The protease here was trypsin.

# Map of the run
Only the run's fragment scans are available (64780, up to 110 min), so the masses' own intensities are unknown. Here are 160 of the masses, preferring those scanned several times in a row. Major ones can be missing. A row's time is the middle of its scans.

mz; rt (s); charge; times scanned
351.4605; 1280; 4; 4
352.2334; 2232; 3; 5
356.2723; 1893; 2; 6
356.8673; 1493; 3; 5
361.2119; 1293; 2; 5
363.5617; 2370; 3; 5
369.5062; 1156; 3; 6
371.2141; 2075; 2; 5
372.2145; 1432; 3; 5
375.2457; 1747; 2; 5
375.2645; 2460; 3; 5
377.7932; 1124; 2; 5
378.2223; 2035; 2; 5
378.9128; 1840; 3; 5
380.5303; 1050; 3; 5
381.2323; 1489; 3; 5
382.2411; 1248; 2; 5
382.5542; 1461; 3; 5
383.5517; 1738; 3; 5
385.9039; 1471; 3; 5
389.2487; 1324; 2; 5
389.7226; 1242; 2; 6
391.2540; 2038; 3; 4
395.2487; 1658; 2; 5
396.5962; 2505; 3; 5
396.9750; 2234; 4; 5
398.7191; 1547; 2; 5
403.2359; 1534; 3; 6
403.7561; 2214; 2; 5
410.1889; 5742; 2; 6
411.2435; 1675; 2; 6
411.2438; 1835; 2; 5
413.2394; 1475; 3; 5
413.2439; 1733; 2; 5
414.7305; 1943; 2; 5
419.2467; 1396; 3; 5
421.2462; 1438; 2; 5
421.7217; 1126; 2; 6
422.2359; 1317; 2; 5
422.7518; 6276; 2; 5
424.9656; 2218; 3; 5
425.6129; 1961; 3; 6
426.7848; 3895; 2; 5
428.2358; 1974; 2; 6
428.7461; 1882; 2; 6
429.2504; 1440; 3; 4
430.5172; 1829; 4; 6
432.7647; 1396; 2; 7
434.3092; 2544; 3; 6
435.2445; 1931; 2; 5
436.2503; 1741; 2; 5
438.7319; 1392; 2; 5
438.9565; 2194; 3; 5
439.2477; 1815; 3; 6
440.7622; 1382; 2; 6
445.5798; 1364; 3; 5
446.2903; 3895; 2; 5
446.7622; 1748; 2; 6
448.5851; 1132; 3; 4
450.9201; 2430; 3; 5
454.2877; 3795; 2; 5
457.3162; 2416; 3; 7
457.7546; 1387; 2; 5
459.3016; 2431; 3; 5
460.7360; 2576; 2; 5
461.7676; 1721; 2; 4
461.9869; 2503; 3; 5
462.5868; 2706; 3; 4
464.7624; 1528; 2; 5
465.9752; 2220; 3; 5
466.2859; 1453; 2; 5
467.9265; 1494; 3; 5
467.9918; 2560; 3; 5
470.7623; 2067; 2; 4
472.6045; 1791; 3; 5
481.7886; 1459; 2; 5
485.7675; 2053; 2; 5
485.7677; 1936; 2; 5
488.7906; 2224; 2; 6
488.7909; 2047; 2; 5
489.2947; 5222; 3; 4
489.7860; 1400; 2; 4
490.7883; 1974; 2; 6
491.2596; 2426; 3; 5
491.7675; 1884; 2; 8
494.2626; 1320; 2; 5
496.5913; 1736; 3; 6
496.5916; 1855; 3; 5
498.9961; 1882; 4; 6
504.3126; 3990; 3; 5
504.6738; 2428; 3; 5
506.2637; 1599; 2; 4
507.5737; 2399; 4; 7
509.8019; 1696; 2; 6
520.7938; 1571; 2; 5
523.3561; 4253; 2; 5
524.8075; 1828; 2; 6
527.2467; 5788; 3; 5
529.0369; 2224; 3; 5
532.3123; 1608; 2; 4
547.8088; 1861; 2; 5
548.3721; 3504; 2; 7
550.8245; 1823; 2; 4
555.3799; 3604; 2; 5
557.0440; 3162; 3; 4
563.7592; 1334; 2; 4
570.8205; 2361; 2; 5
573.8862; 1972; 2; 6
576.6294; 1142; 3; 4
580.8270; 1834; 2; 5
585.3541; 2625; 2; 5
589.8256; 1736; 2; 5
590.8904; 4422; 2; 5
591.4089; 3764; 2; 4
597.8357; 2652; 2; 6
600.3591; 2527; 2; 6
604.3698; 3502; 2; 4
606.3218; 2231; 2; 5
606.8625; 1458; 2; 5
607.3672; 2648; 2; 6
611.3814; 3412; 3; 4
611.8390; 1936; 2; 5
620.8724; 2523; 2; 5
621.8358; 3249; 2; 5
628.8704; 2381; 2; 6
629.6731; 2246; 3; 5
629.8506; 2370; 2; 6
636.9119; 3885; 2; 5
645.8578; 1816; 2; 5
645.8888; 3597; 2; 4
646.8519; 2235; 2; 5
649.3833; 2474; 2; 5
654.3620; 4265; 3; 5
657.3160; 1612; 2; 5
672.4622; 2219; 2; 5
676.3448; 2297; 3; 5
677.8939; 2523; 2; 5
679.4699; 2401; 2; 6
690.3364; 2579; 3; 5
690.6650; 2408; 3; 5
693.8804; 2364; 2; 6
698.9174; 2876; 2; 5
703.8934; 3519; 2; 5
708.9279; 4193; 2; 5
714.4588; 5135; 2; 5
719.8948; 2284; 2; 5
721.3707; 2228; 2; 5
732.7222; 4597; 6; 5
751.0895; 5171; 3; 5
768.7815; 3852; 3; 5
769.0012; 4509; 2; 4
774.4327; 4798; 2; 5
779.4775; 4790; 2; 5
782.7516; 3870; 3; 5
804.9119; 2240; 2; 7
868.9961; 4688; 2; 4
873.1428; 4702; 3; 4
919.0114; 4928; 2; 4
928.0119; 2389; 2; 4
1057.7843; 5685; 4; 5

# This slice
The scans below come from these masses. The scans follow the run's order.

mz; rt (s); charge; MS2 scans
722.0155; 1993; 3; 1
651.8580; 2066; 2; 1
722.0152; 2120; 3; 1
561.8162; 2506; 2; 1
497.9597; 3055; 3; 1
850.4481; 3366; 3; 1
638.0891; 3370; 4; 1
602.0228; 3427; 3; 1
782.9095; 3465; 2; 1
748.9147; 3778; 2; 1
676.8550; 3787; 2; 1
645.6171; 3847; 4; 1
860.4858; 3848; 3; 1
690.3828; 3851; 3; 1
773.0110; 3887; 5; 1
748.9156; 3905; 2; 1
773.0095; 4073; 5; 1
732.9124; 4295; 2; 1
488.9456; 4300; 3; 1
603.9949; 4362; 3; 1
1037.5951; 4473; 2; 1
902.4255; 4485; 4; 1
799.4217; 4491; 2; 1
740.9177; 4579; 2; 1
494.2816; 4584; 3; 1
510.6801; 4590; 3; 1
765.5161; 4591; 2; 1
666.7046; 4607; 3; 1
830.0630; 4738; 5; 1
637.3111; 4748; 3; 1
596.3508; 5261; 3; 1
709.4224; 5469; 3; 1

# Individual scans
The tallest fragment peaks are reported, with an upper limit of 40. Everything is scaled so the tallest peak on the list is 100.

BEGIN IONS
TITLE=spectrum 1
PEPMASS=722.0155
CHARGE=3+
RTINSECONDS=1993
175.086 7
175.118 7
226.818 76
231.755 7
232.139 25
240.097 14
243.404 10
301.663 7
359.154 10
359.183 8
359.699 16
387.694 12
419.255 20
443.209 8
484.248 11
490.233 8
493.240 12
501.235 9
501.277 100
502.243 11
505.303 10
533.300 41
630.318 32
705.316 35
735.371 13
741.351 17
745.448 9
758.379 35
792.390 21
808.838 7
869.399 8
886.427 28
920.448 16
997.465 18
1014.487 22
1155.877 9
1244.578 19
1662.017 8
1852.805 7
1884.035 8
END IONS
Best match: [TMTpro]-NNW[Oxidation]GQTEQQQEPSAAR
Chance of being right: 0.90
Fragment assignments:
y1: 175.12
y5: 501.28
y6: 630.32
y7: 758.38
y8: 886.43
y9: 1014.49
y11: 1244.58
b1: 419.26
b2: 533.30
b3: 735.37
b4: 792.39
b5: 920.45
y5-NH3: 484.25
y7-NH3: 741.35
y8-NH3: 869.40
y9-NH3: 997.47
a2: 505.30
internal-QTE: 359.15

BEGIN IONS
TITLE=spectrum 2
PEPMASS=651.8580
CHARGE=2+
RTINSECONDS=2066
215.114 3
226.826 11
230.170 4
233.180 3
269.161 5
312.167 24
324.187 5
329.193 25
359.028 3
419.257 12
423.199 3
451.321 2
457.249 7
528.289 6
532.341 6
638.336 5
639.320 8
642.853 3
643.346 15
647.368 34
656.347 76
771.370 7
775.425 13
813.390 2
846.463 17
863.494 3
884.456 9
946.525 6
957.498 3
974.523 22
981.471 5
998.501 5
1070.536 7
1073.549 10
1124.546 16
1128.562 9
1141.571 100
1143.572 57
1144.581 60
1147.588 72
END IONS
Best match: [TMTpro]-NLDQAQPGR
Chance of being right: 0.99
Fragment assignments:
y3: 329.19
y4: 457.25
y5: 528.29
y6: 656.35
y7: 771.37
y8: 884.46
b1: 419.26
b2: 532.34
b3: 647.37
b4: 775.43
b5: 846.46
b6: 974.52
y2-NH3: 215.11
y3-NH3: 312.17
y6-NH3: 639.32
b6-NH3: 957.50
a6: 946.53
precursor-H2O++: 642.85
precursor-NH3++: 643.35

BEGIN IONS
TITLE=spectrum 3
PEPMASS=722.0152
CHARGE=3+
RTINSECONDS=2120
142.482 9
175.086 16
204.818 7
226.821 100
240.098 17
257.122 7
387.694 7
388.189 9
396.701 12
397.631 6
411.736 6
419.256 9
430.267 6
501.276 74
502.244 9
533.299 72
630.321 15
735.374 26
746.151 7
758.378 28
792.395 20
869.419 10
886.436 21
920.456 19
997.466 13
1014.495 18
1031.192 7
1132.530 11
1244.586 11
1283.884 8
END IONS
Same precursor as scan 1, but 2 min later. The peaks in common include scan 1's b4, b5, y5, y6, y7, y8, y9 and y11.
Best match: [TMTpro]-NNW[Oxidation]GQTEQQQEPSAAR
Chance of being right: 0.90
Fragment assignments:
y5: 501.28
y6: 630.32
y7: 758.38
y8: 886.44
y9: 1014.50
y11: 1244.59
b1: 419.26
b2: 533.30
b3: 735.37
b4: 792.40
b5: 920.46
y9-NH3: 997.47
b7-H2O: 1132.53
internal-QQ: 257.12

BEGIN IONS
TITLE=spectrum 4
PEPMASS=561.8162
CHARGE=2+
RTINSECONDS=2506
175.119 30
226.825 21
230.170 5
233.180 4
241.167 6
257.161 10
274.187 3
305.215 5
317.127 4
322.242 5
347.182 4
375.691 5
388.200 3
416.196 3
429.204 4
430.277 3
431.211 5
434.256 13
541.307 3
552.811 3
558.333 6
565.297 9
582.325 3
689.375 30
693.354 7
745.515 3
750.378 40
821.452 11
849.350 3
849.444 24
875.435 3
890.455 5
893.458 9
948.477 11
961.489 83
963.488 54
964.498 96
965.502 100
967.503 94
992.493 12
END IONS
Best match: [TMTpro]-EMQGVVR
Chance of being right: 0.99
Fragment assignments:
y1: 175.12
y2: 274.19
y4: 430.28
y5: 558.33
y6: 689.38
b1: 434.26
b2: 565.30
b3: 693.35
b4: 750.38
b5: 849.44
y2-NH3: 257.16
y5-NH3: 541.31
a5: 821.45
precursor-H2O++: 552.81
internal-MQG: 317.13
internal-MQGV: 416.20
whole tag: 305.22

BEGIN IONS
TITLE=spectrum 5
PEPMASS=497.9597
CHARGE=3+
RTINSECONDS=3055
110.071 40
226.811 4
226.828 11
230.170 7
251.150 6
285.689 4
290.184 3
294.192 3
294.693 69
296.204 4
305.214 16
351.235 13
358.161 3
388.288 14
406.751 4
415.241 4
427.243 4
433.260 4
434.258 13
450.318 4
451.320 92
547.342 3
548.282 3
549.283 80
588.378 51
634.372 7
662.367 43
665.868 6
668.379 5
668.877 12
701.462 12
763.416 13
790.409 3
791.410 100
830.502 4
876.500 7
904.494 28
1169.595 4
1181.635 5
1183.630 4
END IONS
Best match: [TMTpro]-EDIELHK[TMTpro]
Chance of being right: 0.99
Fragment assignments:
y1: 451.32
y2: 588.38
y2++: 294.69
y3: 701.46
y3++: 351.24
y4: 830.50
b1: 434.26
b2: 549.28
b3: 662.37
b4: 791.41
b5: 904.49
y4-H2O++: 406.75
a3: 634.37
a4: 763.42
a5: 876.50
internal-LH: 251.15
internal-DIE: 358.16
immonium H: 110.07
whole tag: 305.21

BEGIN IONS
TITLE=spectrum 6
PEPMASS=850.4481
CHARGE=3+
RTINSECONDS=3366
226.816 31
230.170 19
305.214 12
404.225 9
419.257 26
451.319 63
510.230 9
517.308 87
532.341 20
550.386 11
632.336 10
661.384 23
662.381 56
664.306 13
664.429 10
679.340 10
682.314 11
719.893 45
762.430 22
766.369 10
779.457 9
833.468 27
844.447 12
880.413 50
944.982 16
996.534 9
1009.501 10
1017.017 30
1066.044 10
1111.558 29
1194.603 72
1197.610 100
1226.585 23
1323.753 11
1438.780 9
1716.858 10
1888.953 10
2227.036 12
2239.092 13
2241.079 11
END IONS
Best match: [TMTpro]-NIETAYDDTTGK[TMTpro]DIQTR
Chance of being right: 0.99
Fragment assignments:
y3: 404.23
y4: 517.31
y5: 632.34
y9: 1323.75
y9++: 662.38
y10: 1438.78
y10++: 719.89
y12: 1716.86
y14: 1888.95
y14++: 944.98
y15++: 1009.50
y16++: 1066.04
b1: 419.26
b2: 532.34
b3: 661.38
b4: 762.43
b5: 833.47
b6: 996.53
b7: 1111.56
b8: 1226.59
b13++: 1017.02
precursor-H2O+++: 844.45
whole tag: 305.21

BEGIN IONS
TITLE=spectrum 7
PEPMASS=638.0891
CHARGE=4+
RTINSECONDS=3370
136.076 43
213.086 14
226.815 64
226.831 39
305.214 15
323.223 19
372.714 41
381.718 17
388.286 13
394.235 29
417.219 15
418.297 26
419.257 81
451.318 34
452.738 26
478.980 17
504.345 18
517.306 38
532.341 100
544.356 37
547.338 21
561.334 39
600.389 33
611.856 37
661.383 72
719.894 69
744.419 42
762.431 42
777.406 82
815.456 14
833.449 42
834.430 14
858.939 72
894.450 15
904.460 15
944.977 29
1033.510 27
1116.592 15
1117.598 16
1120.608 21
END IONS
Same neutral mass as scan 6, at another charge and at about the same time. The peaks in common include scan 6's b1, b2, b3, b4, y4, y10++ and y14++.
Best match: [TMTpro]-NIETAYDDTTGK[TMTpro]DIQTR
Chance of being right: 0.99
Fragment assignments:
y4: 517.31
y7++: 561.33
y8++: 611.86
y10++: 719.89
y11++: 777.41
y12++: 858.94
y13++: 894.45
y14++: 944.98
b1: 419.26
b2: 532.34
b3: 661.38
b4: 762.43
b4-H2O: 744.42
b5-H2O: 815.46
a2: 504.35
immonium Y: 136.08
whole tag: 305.21

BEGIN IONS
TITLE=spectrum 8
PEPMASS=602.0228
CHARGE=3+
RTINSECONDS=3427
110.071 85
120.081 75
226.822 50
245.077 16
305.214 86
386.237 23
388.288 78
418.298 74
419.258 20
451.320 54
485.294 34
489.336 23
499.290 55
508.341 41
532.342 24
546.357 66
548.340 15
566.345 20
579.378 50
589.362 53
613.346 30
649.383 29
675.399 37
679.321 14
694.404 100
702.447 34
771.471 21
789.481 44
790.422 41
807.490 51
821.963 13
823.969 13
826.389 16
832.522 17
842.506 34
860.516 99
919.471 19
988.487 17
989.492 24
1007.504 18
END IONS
Best match: [TMTpro]-NIGISAHIDAGK[TMTpro]
Chance of being right: 0.99
Fragment assignments:
y1: 451.32
y2: 508.34
y3: 579.38
y4: 694.40
y5: 807.49
b1: 419.26
b2: 532.34
b3: 589.36
b4: 702.45
b5: 789.48
b6: 860.52
b7++: 499.29
b9++: 613.35
b5-H2O: 771.47
b6-H2O: 842.51
a6: 832.52
immonium H: 110.07
whole tag: 305.21

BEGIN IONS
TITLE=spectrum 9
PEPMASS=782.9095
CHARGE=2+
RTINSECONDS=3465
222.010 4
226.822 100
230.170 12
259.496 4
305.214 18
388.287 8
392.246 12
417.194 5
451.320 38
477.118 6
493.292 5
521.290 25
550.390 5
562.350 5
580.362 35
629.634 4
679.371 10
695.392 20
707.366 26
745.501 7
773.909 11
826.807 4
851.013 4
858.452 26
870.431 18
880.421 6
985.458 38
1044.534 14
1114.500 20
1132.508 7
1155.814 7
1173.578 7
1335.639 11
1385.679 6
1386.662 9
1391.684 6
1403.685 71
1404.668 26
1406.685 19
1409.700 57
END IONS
Best match: [TMTpro]-SEWYN[Deamidated]EK[TMTpro]
Chance of being right: 0.99
Fragment assignments:
y1: 451.32
y2: 580.36
y3: 695.39
y4: 858.45
y5: 1044.53
y6: 1173.58
b1: 392.25
b2: 521.29
b3: 707.37
b4: 870.43
b5: 985.46
b6: 1114.50
y2-H2O: 562.35
a2: 493.29
a3: 679.37
precursor-H2O++: 773.91
whole tag: 305.21

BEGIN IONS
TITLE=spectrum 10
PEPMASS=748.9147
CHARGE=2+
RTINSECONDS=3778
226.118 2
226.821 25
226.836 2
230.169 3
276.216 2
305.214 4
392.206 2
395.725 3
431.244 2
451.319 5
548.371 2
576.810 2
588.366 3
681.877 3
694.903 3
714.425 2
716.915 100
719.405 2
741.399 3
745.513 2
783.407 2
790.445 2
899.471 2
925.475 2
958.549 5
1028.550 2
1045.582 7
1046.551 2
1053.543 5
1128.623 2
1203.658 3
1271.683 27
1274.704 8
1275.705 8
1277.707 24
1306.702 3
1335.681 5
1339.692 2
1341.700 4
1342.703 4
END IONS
Best match: [TMTpro]-M[Oxidation]SLMAAQVIGR
Chance of being right: 0.90
Fragment assignments:
y7: 714.43
y9: 958.55
y10: 1045.58
b4: 783.41
b6: 925.48
b7: 1053.54
y10-NH3: 1028.55
b3-CH4SO: 588.37
b4-CH4SO: 719.41
b5-CH4SO: 790.45
precursor-CH4SO++: 716.92
whole tag: 305.21

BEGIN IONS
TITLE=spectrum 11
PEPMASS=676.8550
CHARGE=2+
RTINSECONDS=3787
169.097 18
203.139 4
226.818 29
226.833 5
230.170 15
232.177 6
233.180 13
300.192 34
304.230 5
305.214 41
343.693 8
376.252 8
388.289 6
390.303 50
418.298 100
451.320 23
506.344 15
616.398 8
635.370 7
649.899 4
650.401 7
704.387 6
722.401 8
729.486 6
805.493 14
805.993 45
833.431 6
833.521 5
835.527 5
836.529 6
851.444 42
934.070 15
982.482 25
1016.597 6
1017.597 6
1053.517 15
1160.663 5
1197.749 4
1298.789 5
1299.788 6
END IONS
Best match: [TMTpro]-ATGTSEMAPAL
Chance of being right: 0.99
Fragment assignments:
y2: 203.14
y3: 300.19
b1: 376.25
b4: 635.37
b5: 722.40
b6: 851.44
b7: 982.48
b8: 1053.52
b5-H2O: 704.39
b6-H2O: 833.43
whole tag: 305.21

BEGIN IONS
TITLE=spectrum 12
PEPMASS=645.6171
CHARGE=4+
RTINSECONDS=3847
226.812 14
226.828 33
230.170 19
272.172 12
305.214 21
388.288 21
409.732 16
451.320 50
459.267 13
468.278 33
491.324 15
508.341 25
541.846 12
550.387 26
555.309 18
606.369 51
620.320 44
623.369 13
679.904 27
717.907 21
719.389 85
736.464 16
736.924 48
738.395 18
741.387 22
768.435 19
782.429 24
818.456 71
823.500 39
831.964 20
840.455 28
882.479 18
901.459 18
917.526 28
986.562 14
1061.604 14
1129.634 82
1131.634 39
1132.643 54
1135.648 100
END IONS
Best match: [TMTpro]-EGEVVVVETK[TMTpro]YDDGK[TMTpro]
Chance of being right: 0.99
Fragment assignments:
y1: 451.32
y2: 508.34
y3: 623.37
y4: 738.40
y5: 901.46
y7++: 717.91
y8++: 782.43
y9++: 831.96
b3: 620.32
b4: 719.39
b5: 818.46
b6: 917.53
whole tag: 305.21

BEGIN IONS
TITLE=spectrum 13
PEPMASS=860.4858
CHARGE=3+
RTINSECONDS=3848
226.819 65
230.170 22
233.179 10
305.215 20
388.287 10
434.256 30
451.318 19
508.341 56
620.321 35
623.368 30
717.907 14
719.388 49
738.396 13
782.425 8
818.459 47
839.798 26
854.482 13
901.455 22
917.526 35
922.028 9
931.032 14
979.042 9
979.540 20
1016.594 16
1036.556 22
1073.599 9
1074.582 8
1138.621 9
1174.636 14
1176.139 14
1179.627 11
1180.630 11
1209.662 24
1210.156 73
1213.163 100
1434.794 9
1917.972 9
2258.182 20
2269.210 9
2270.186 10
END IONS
The same neutral mass as scan 12, at another charge and at about the same time. Recurring here: that scan's b6, y1, y2, y3, y4, y5, y7++ and y8++.
Best match: [TMTpro]-EGEVVVVETK[TMTpro]YDDGK[TMTpro]
Chance of being right: 0.99
Fragment assignments:
y1: 451.32
y2: 508.34
y3: 623.37
y4: 738.40
y5: 901.46
y7++: 717.91
y8++: 782.43
y11++: 931.03
y14++: 1073.60
b1: 434.26
b3: 620.32
b4: 719.39
b5: 818.46
b6: 917.53
b7: 1016.59
b12++: 979.04
b13++: 1036.56
y11-H2O++: 922.03
precursor-H2O+++: 854.48
whole tag: 305.22
b12++ 13C: 979.54

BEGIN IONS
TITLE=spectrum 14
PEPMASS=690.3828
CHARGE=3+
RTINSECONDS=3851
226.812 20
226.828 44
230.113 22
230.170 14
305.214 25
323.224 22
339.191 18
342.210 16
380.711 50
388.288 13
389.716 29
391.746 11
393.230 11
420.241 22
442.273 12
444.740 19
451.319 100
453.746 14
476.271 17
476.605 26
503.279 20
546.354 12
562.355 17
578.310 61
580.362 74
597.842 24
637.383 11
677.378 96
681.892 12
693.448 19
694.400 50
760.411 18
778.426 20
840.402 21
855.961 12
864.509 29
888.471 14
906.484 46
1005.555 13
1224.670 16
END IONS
Best match: [TMTpro]-N[Deamidated]SAVTQVEAGLNEK[TMTpro]
Chance of being right: 0.99
Fragment assignments:
y1: 451.32
y2: 580.36
y3: 694.40
y5: 864.51
b1: 420.24
b3: 578.31
b4: 677.38
b5: 778.43
b6: 906.48
b7: 1005.56
y2-H2O: 562.36
y3-NH3++: 339.19
b5-H2O: 760.41
b6-H2O: 888.47
internal-TQ: 230.11
whole tag: 305.21

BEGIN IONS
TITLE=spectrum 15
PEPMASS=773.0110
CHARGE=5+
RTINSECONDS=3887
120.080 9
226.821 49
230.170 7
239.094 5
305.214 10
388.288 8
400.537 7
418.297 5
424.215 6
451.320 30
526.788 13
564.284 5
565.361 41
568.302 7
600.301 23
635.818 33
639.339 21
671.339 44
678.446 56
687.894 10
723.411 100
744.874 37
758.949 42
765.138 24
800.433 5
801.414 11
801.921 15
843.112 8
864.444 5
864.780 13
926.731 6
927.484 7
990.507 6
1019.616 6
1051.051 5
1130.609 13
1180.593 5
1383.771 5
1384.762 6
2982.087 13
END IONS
Best match: [TMTpro]-RGAFAMGGM[Oxidation]AAFIPSK[TMTpro]DEEHNNQVLNK[TMTpro]
Chance of being right: 0.85
Runners-up: [TMTpro]-RGAFAM[Oxidation]GGMAAFIPSK[TMTpro]DEEHNNQVLNK[TMTpro], 0.05
Fragment assignments (first sequence):
y1: 451.32
y2: 565.36
y3: 678.45
y6: 1019.62
y14++: 1130.61
b8++: 526.79
b9++: 600.30
b10++: 635.82
b11++: 671.34
b12++: 744.87
b13++: 801.41
b19+++: 864.44
internal-PSK[TMTpro]DEE: 990.51
immonium F: 120.08
whole tag: 305.21
b13++ 13C: 801.92
b19+++ 13C: 864.78

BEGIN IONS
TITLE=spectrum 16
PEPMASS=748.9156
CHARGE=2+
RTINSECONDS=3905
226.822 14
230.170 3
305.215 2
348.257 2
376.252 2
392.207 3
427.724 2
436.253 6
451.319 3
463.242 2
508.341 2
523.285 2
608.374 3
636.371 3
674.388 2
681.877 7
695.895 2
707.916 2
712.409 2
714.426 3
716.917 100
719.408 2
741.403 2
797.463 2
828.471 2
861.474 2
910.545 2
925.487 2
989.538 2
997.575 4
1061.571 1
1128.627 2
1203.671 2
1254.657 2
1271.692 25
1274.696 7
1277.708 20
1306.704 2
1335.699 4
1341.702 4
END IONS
Best match: [TMTpro]-MSLM[Oxidation]AAQVIGR
Chance of being right: 0.90
Fragment assignments:
y7: 714.43
y8: 861.47
y10: 1061.57
b1: 436.25
b2: 523.29
b3: 636.37
b6: 925.49
y8-CH4SO: 797.46
y9-CH4SO: 910.55
y10-CH4SO: 997.58
b4-CH4SO: 719.41
b7-CH4SO: 989.54
a3: 608.37
precursor-CH4SO++: 716.92
whole tag: 305.22

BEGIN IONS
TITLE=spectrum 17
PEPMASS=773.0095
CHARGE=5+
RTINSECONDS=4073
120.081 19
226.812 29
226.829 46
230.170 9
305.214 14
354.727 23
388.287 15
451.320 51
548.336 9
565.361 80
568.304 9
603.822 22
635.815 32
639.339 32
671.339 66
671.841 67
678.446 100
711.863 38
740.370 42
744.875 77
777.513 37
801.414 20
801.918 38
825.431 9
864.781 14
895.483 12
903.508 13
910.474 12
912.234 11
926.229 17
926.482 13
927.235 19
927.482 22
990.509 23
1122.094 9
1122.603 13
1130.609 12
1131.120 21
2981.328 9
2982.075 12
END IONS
Same precursor as scan 15, but 3 min later. A modification may sit on another residue here, which would move the fragments between the two sites. Shared peaks include scan 15's b10++, b11++, b12++, b13++, y1, y2, y3 and y14++.
Best match: [TMTpro]-RGAFAM[Oxidation]GGMAAFIPSK[TMTpro]DEEHNNQVLNK[TMTpro]
Chance of being right: 0.55
Runners-up: [TMTpro]-RGAFAMGGM[Oxidation]AAFIPSK[TMTpro]DEEHNNQVLNK[TMTpro], 0.35
Fragment assignments (first sequence):
y1: 451.32
y2: 565.36
y3: 678.45
y4: 777.51
y14++: 1130.61
b10++: 635.82
b11++: 671.34
b12++: 744.88
b13++: 801.41
y2-NH3: 548.34
y14-NH3++: 1122.09
internal-PSK[TMTpro]DEE: 990.51
immonium F: 120.08
whole tag: 305.21
b11++ 13C: 671.84
b13++ 13C: 801.92
y14-NH3++ 13C: 1122.60
y14++ 13C: 1131.12

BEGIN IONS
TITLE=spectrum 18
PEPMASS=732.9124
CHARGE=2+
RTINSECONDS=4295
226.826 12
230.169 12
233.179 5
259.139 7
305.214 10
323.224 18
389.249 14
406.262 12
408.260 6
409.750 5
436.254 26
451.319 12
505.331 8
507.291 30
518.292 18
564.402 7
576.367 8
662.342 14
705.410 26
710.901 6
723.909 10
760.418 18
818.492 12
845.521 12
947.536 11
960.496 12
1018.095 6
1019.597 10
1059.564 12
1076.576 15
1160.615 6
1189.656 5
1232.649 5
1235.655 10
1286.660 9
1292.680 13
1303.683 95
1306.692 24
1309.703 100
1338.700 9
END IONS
Best match: [TMTpro]-TVAEIEELTR
Chance of being right: 0.99
Fragment assignments:
y3: 389.25
y4: 518.29
y6: 760.42
y8: 960.50
y9: 1059.56
b1: 406.26
b2: 505.33
b3: 576.37
b4: 705.41
b5: 818.49
b6: 947.54
b7: 1076.58
b8: 1189.66
y2-NH3: 259.14
precursor-H2O++: 723.91
whole tag: 305.21

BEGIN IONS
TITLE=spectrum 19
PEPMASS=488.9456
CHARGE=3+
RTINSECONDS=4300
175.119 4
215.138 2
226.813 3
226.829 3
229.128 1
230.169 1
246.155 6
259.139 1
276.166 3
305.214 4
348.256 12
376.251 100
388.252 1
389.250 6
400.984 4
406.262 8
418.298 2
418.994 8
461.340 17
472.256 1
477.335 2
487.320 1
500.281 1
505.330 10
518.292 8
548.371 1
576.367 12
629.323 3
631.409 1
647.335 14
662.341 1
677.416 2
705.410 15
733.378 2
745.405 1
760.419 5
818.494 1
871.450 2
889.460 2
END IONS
The same neutral mass as scan 18, at another charge and at about the same time. Shared peaks include that scan's b1, b2, b3, b4, b5, y3, y4 and y6.
Best match: [TMTpro]-TVAEIEELTR
Chance of being right: 0.99
Fragment assignments:
y1: 175.12
y2: 276.17
y3: 389.25
y4: 518.29
y5: 647.34
y6: 760.42
y7: 889.46
b1: 406.26
b2: 505.33
b3: 576.37
b4: 705.41
b5: 818.49
y2-NH3: 259.14
y4-H2O: 500.28
y5-H2O: 629.32
y7-H2O: 871.45
b2-H2O: 487.32
a2: 477.34
a3: 548.37
a4: 677.42
whole tag: 305.21

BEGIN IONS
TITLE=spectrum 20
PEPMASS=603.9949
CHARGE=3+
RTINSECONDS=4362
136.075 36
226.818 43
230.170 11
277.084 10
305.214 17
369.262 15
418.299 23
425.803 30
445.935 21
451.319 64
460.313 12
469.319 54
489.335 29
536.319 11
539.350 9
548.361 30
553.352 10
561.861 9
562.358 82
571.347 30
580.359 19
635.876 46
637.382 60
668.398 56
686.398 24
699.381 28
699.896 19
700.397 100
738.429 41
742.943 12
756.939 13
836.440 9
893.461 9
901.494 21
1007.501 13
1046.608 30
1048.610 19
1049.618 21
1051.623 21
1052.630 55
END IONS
Best match: [TMTpro]-LAWQNGHYFTLR
Chance of being right: 0.90
Fragment assignments:
y4: 536.32
y5: 699.38
y6: 836.44
y7: 893.46
y8: 1007.50
b1: 418.30
b2: 489.34
immonium Y: 136.08
whole tag: 305.21

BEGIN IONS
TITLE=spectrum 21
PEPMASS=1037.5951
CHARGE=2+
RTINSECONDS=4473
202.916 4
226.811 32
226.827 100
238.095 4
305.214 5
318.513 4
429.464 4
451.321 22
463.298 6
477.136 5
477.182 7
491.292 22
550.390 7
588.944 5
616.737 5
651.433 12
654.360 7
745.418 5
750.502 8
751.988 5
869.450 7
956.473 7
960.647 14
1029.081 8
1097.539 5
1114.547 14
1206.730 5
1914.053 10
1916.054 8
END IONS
Best match: [TMTpro]-WYSQSGTPIVTVK[TMTpro]
Chance of being right: 0.99
Fragment assignments:
y1: 451.32
y2: 550.39
y3: 651.43
y4: 750.50
y6: 960.65
b1: 491.29
b2: 654.36
b4: 869.45
b5: 956.47
b7: 1114.55
b7-NH3: 1097.54
a1: 463.30
precursor-NH3++: 1029.08
whole tag: 305.21

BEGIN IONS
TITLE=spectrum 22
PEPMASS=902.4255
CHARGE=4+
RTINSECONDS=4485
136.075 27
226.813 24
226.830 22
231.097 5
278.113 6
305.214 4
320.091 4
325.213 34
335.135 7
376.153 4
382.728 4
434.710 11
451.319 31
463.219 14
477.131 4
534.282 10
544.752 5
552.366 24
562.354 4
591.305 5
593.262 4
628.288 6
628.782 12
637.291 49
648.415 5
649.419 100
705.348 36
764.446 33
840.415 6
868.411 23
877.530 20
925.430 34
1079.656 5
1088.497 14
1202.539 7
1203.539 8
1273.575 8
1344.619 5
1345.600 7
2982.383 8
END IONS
Best match: [TMTpro]-GGDGNYGYNAATEEYGNM[Oxidation]IDM[Oxidation]GILDPTK[TMTpro]
Chance of being right: 0.99
Fragment assignments:
y1: 451.32
y2: 552.37
y3: 649.42
y3++: 325.21
y4: 764.45
y4++: 382.73
y5: 877.53
b3: 534.28
b4: 591.31
b5: 705.35
b6: 868.41
b7: 925.43
b8: 1088.50
b9: 1202.54
b10: 1273.58
b11: 1344.62
a6: 840.42
internal-TE: 231.10
internal-NY: 278.11
internal-DM[Oxidation]G: 320.09
internal-GNY: 335.14
internal-M[Oxidation]ID: 376.15
immonium Y: 136.08
whole tag: 305.21
b9 13C: 1203.54

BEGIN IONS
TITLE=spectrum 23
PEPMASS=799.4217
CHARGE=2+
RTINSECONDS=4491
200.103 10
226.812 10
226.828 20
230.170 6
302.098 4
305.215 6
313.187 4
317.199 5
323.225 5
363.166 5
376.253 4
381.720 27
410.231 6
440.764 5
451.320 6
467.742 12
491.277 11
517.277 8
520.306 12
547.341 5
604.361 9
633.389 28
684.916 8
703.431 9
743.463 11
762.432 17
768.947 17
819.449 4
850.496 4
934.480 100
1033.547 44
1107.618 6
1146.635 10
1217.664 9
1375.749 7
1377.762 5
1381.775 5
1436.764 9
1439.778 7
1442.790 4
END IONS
Best match: [TMTpro]-TNLEGDVLAQAY
Chance of being right: 0.99
Fragment assignments:
b2: 520.31
b3: 633.39
b4: 762.43
b5: 819.45
b6: 934.48
b7: 1033.55
b8: 1146.64
b9: 1217.66
y3-H2O: 363.17
internal-AQ: 200.10
internal-EGD: 302.10
internal-LAQ: 313.19
whole tag: 305.22

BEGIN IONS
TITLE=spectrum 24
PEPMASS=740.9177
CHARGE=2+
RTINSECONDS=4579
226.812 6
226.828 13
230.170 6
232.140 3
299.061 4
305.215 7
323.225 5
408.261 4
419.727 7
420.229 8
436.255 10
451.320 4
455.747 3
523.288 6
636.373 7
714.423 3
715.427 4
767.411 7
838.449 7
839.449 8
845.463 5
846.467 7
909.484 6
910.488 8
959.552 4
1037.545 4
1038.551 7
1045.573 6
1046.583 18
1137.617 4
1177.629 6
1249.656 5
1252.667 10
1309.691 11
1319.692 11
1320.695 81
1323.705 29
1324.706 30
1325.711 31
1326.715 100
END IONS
Against scan 10, this peptide measures about 15.99 Da lighter. Shared peaks include that scan's y7 and y10. Shifted by that mass: that scan's b4 to 767.41, b6 to 909.48, b7 to 1037.55.
Best match: [TMTpro]-MSLMAAQVIGR
Chance of being right: 0.90
Fragment assignments:
y2: 232.14
y7: 714.42
y8: 845.46
y10: 1045.57
b1: 436.26
b2: 523.29
b3: 636.37
b4: 767.41
b5: 838.45
b6: 909.48
b7: 1037.55
a1: 408.26
whole tag: 305.22
b5 13C: 839.45

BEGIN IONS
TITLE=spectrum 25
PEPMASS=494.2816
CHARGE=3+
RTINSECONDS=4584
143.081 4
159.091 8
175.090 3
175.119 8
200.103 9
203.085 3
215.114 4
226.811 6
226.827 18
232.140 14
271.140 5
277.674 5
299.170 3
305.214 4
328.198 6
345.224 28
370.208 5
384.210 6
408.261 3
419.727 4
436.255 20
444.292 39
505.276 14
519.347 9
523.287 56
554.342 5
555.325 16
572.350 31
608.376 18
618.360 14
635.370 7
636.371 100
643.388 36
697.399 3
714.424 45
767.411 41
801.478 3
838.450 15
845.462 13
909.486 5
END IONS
The same neutral mass as scan 24, at another charge and at about the same time. The peaks in common include scan 24's b2, b3, b4, b5, b6, y2, y7 and y8.
Best match: [TMTpro]-MSLMAAQVIGR
Chance of being right: 0.99
Fragment assignments:
y1: 175.12
y2: 232.14
y3: 345.22
y4: 444.29
y5: 572.35
y6: 643.39
y7: 714.42
y8: 845.46
b1: 436.26
b2: 523.29
b3: 636.37
b4: 767.41
b5: 838.45
b6: 909.49
y2-NH3: 215.11
y3-NH3: 328.20
y5-NH3: 555.33
y7-NH3: 697.40
b2-H2O: 505.28
b3-H2O: 618.36
a1: 408.26
a3: 608.38
internal-AA: 143.08
internal-MA-CO: 175.09
internal-AQ: 200.10
internal-MA: 203.09
internal-AAQ: 271.14
internal-AQV: 299.17
internal-AAQV: 370.21
whole tag: 305.21

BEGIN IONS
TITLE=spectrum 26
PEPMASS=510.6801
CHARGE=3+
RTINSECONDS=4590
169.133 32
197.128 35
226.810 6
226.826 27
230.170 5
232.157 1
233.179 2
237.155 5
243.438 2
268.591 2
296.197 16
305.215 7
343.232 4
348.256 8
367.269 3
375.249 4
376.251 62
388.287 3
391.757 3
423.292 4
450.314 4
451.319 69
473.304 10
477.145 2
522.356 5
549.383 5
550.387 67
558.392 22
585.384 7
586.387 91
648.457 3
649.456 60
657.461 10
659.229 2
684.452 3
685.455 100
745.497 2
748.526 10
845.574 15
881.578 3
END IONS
Best match: [TMTpro]-APIVPVVVK[TMTpro]
Chance of being right: 0.95
Fragment assignments:
y1: 451.32
y2: 550.39
y3: 649.46
y4: 748.53
y5: 845.57
y5++: 423.29
b1: 376.25
b2: 473.30
b3: 586.39
b4: 685.46
b6: 881.58
a1: 348.26
a3: 558.39
a4: 657.46
internal-VP-CO: 169.13
internal-VP: 197.13
internal-VPV: 296.20
whole tag: 305.22

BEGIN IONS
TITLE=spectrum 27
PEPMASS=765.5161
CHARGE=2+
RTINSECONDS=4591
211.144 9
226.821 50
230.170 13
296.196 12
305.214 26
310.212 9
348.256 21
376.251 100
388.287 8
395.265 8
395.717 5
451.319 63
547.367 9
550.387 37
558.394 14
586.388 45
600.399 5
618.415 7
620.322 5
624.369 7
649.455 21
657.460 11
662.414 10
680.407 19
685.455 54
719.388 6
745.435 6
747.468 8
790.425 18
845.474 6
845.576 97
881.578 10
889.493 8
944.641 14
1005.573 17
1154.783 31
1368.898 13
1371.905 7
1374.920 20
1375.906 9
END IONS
The same neutral mass as scan 26, at another charge and at about the same time. The peaks in common include scan 26's b1, b3, b4, b6, y1, y2, y3 and y5.
Best match: [TMTpro]-APIVPVVVK[TMTpro]
Chance of being right: 0.95
Fragment assignments:
y1: 451.32
y2: 550.39
y3: 649.46
y5: 845.58
y6: 944.64
y8: 1154.78
b1: 376.25
b3: 586.39
b4: 685.46
b6: 881.58
a1: 348.26
a3: 558.39
a4: 657.46
internal-PI: 211.14
internal-VPV: 296.20
internal-PIV: 310.21
internal-VPVV: 395.27
whole tag: 305.21
Probable second peptide in the scan: [TMTpro]-GEEVAVLTDAPEVPPPITR (3+), giving b3 620.32, y6 680.41, b4 719.39, b5 790.43, b6 889.49, y9 1005.57

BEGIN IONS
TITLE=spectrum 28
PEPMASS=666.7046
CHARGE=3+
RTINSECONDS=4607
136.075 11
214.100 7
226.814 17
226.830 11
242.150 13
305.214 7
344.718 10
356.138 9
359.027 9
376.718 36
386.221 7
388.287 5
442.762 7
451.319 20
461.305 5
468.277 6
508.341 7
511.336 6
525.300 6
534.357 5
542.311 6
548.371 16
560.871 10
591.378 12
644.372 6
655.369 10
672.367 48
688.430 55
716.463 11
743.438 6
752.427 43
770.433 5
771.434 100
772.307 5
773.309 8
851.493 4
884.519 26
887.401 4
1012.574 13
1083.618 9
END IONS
Best match: [TMTpro]-YGFVIQAYPGM[Oxidation]K[TMTpro]
Chance of being right: 0.99
Fragment assignments:
y1: 451.32
y3: 655.37
y4: 752.43
y4++: 376.72
b1: 468.28
b2: 525.30
b3: 672.37
b4: 771.43
b5: 884.52
b6: 1012.57
b7: 1083.62
y2-CH4SO: 534.36
y3-CH4SO: 591.38
y4-CH4SO: 688.43
y4-CH4SO++: 344.72
y5-CH4SO: 851.49
a3: 644.37
a4: 743.44
internal-IQ: 242.15
immonium Y: 136.08
whole tag: 305.21

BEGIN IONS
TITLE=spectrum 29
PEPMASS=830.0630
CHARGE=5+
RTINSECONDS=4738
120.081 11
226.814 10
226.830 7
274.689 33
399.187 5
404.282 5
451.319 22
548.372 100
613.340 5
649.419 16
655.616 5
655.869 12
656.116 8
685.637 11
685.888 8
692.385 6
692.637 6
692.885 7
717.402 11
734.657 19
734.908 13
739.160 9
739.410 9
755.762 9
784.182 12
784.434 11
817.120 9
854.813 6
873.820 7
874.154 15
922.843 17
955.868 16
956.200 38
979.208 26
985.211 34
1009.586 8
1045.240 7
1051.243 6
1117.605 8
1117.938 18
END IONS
Best match: [TMTpro]-VLLYTDGRPDK[TMTpro]PYHGQIGFVSPTAEFTPK[TMTpro]
Chance of being right: 0.90
Fragment assignments:
y1: 451.32
y2: 548.37
y2++: 274.69
y3: 649.42
b1: 404.28
b6: 1009.59
b16+++: 817.12
b17+++: 854.81
b18+++: 873.82
b19+++: 922.84
b20+++: 955.87
b25+++: 1117.61
internal-PTAE: 399.19
immonium F: 120.08
b18+++ 13C: 874.15
b20+++ 13C: 956.20
b25+++ 13C: 1117.94

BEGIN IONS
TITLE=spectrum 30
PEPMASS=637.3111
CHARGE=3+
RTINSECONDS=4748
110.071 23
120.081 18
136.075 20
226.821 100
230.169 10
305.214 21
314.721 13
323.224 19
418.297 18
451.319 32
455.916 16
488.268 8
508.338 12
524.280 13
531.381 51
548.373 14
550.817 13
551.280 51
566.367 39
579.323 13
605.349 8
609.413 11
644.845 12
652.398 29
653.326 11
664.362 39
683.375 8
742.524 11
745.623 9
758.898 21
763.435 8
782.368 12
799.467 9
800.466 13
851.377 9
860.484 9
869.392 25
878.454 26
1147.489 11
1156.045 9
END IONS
Best match: [TMTpro]-MDLVDYSEETFTR
Chance of being right: 0.99
Fragment assignments:
y4: 524.28
y5: 653.33
y6: 782.37
y7: 869.39
y9: 1147.49
b2: 551.28
b3: 664.36
b4: 763.44
b5: 878.45
y7-H2O: 851.38
immonium F: 120.08
immonium Y: 136.08
whole tag: 305.21

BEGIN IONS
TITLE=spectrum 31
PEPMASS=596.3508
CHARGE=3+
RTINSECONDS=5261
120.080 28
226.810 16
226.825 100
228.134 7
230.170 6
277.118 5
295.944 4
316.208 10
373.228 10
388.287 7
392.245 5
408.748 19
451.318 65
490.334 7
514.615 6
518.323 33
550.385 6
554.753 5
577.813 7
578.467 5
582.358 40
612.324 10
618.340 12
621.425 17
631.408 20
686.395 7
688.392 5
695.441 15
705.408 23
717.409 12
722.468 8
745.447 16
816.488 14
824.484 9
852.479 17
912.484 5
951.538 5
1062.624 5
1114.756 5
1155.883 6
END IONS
Best match: [TMTpro]-GGVLNAFELMK[TMTpro]
Chance of being right: 0.99
Fragment assignments:
y1: 451.32
y2: 582.36
y3: 695.44
y4: 824.48
b3: 518.32
b4: 631.41
b5: 745.45
b6: 816.49
a3: 490.33
internal-LN: 228.13
internal-FE: 277.12
immonium F: 120.08

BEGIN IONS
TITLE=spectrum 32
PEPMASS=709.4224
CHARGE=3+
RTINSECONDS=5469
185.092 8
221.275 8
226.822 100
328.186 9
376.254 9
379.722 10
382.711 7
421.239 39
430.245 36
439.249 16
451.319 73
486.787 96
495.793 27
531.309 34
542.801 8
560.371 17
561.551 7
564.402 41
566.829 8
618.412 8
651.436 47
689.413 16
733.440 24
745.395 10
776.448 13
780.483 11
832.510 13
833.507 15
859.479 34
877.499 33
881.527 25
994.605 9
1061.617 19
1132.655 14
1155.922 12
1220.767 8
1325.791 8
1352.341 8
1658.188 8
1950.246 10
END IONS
Best match: [TMTpro]-AALESTLAAITESLK[TMTpro]
Chance of being right: 0.99
Fragment assignments:
y1: 451.32
y2: 564.40
y3: 651.44
y4: 780.48
y5: 881.53
y6: 994.61
b1: 376.25
b3: 560.37
b4: 689.41
b5: 776.45
b6: 877.50
b8: 1061.62
b9: 1132.66
b6-H2O: 859.48

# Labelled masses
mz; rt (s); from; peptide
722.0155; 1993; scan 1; [TMTpro]-NNW[Oxidation]GQTEQQQEPSAAR
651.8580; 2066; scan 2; [TMTpro]-NLDQAQPGR
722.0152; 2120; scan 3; [TMTpro]-NNW[Oxidation]GQTEQQQEPSAAR
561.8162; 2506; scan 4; [TMTpro]-EMQGVVR
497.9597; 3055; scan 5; [TMTpro]-EDIELHK[TMTpro]
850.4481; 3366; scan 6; [TMTpro]-NIETAYDDTTGK[TMTpro]DIQTR
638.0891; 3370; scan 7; [TMTpro]-NIETAYDDTTGK[TMTpro]DIQTR
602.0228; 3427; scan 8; [TMTpro]-NIGISAHIDAGK[TMTpro]
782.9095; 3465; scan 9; [TMTpro]-SEWYN[Deamidated]EK[TMTpro]
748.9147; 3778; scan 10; [TMTpro]-M[Oxidation]SLMAAQVIGR
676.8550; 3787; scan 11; [TMTpro]-ATGTSEMAPAL
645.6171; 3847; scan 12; [TMTpro]-EGEVVVVETK[TMTpro]YDDGK[TMTpro]
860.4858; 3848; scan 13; [TMTpro]-EGEVVVVETK[TMTpro]YDDGK[TMTpro]
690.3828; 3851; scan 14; [TMTpro]-N[Deamidated]SAVTQVEAGLNEK[TMTpro]
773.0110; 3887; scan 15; [TMTpro]-RGAFAMGGM[Oxidation]AAFIPSK[TMTpro]DEEHNNQVLNK[TMTpro] (site uncertain)
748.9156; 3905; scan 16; [TMTpro]-MSLM[Oxidation]AAQVIGR
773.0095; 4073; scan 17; [TMTpro]-RGAFAM[Oxidation]GGMAAFIPSK[TMTpro]DEEHNNQVLNK[TMTpro] (site uncertain)
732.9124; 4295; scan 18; [TMTpro]-TVAEIEELTR
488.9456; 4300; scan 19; [TMTpro]-TVAEIEELTR
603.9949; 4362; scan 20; [TMTpro]-LAWQNGHYFTLR
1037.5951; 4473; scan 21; [TMTpro]-WYSQSGTPIVTVK[TMTpro]
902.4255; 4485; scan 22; [TMTpro]-GGDGNYGYNAATEEYGNM[Oxidation]IDM[Oxidation]GILDPTK[TMTpro]
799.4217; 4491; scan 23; [TMTpro]-TNLEGDVLAQAY
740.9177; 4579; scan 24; [TMTpro]-MSLMAAQVIGR
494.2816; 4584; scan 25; [TMTpro]-MSLMAAQVIGR
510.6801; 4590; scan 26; [TMTpro]-APIVPVVVK[TMTpro]
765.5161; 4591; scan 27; [TMTpro]-APIVPVVVK[TMTpro]
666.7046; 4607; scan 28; [TMTpro]-YGFVIQAYPGM[Oxidation]K[TMTpro]
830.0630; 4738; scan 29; [TMTpro]-VLLYTDGRPDK[TMTpro]PYHGQIGFVSPTAEFTPK[TMTpro]
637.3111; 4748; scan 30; [TMTpro]-MDLVDYSEETFTR
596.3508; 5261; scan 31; [TMTpro]-GGVLNAFELMK[TMTpro]
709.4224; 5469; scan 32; [TMTpro]-AALESTLAAITESLK[TMTpro]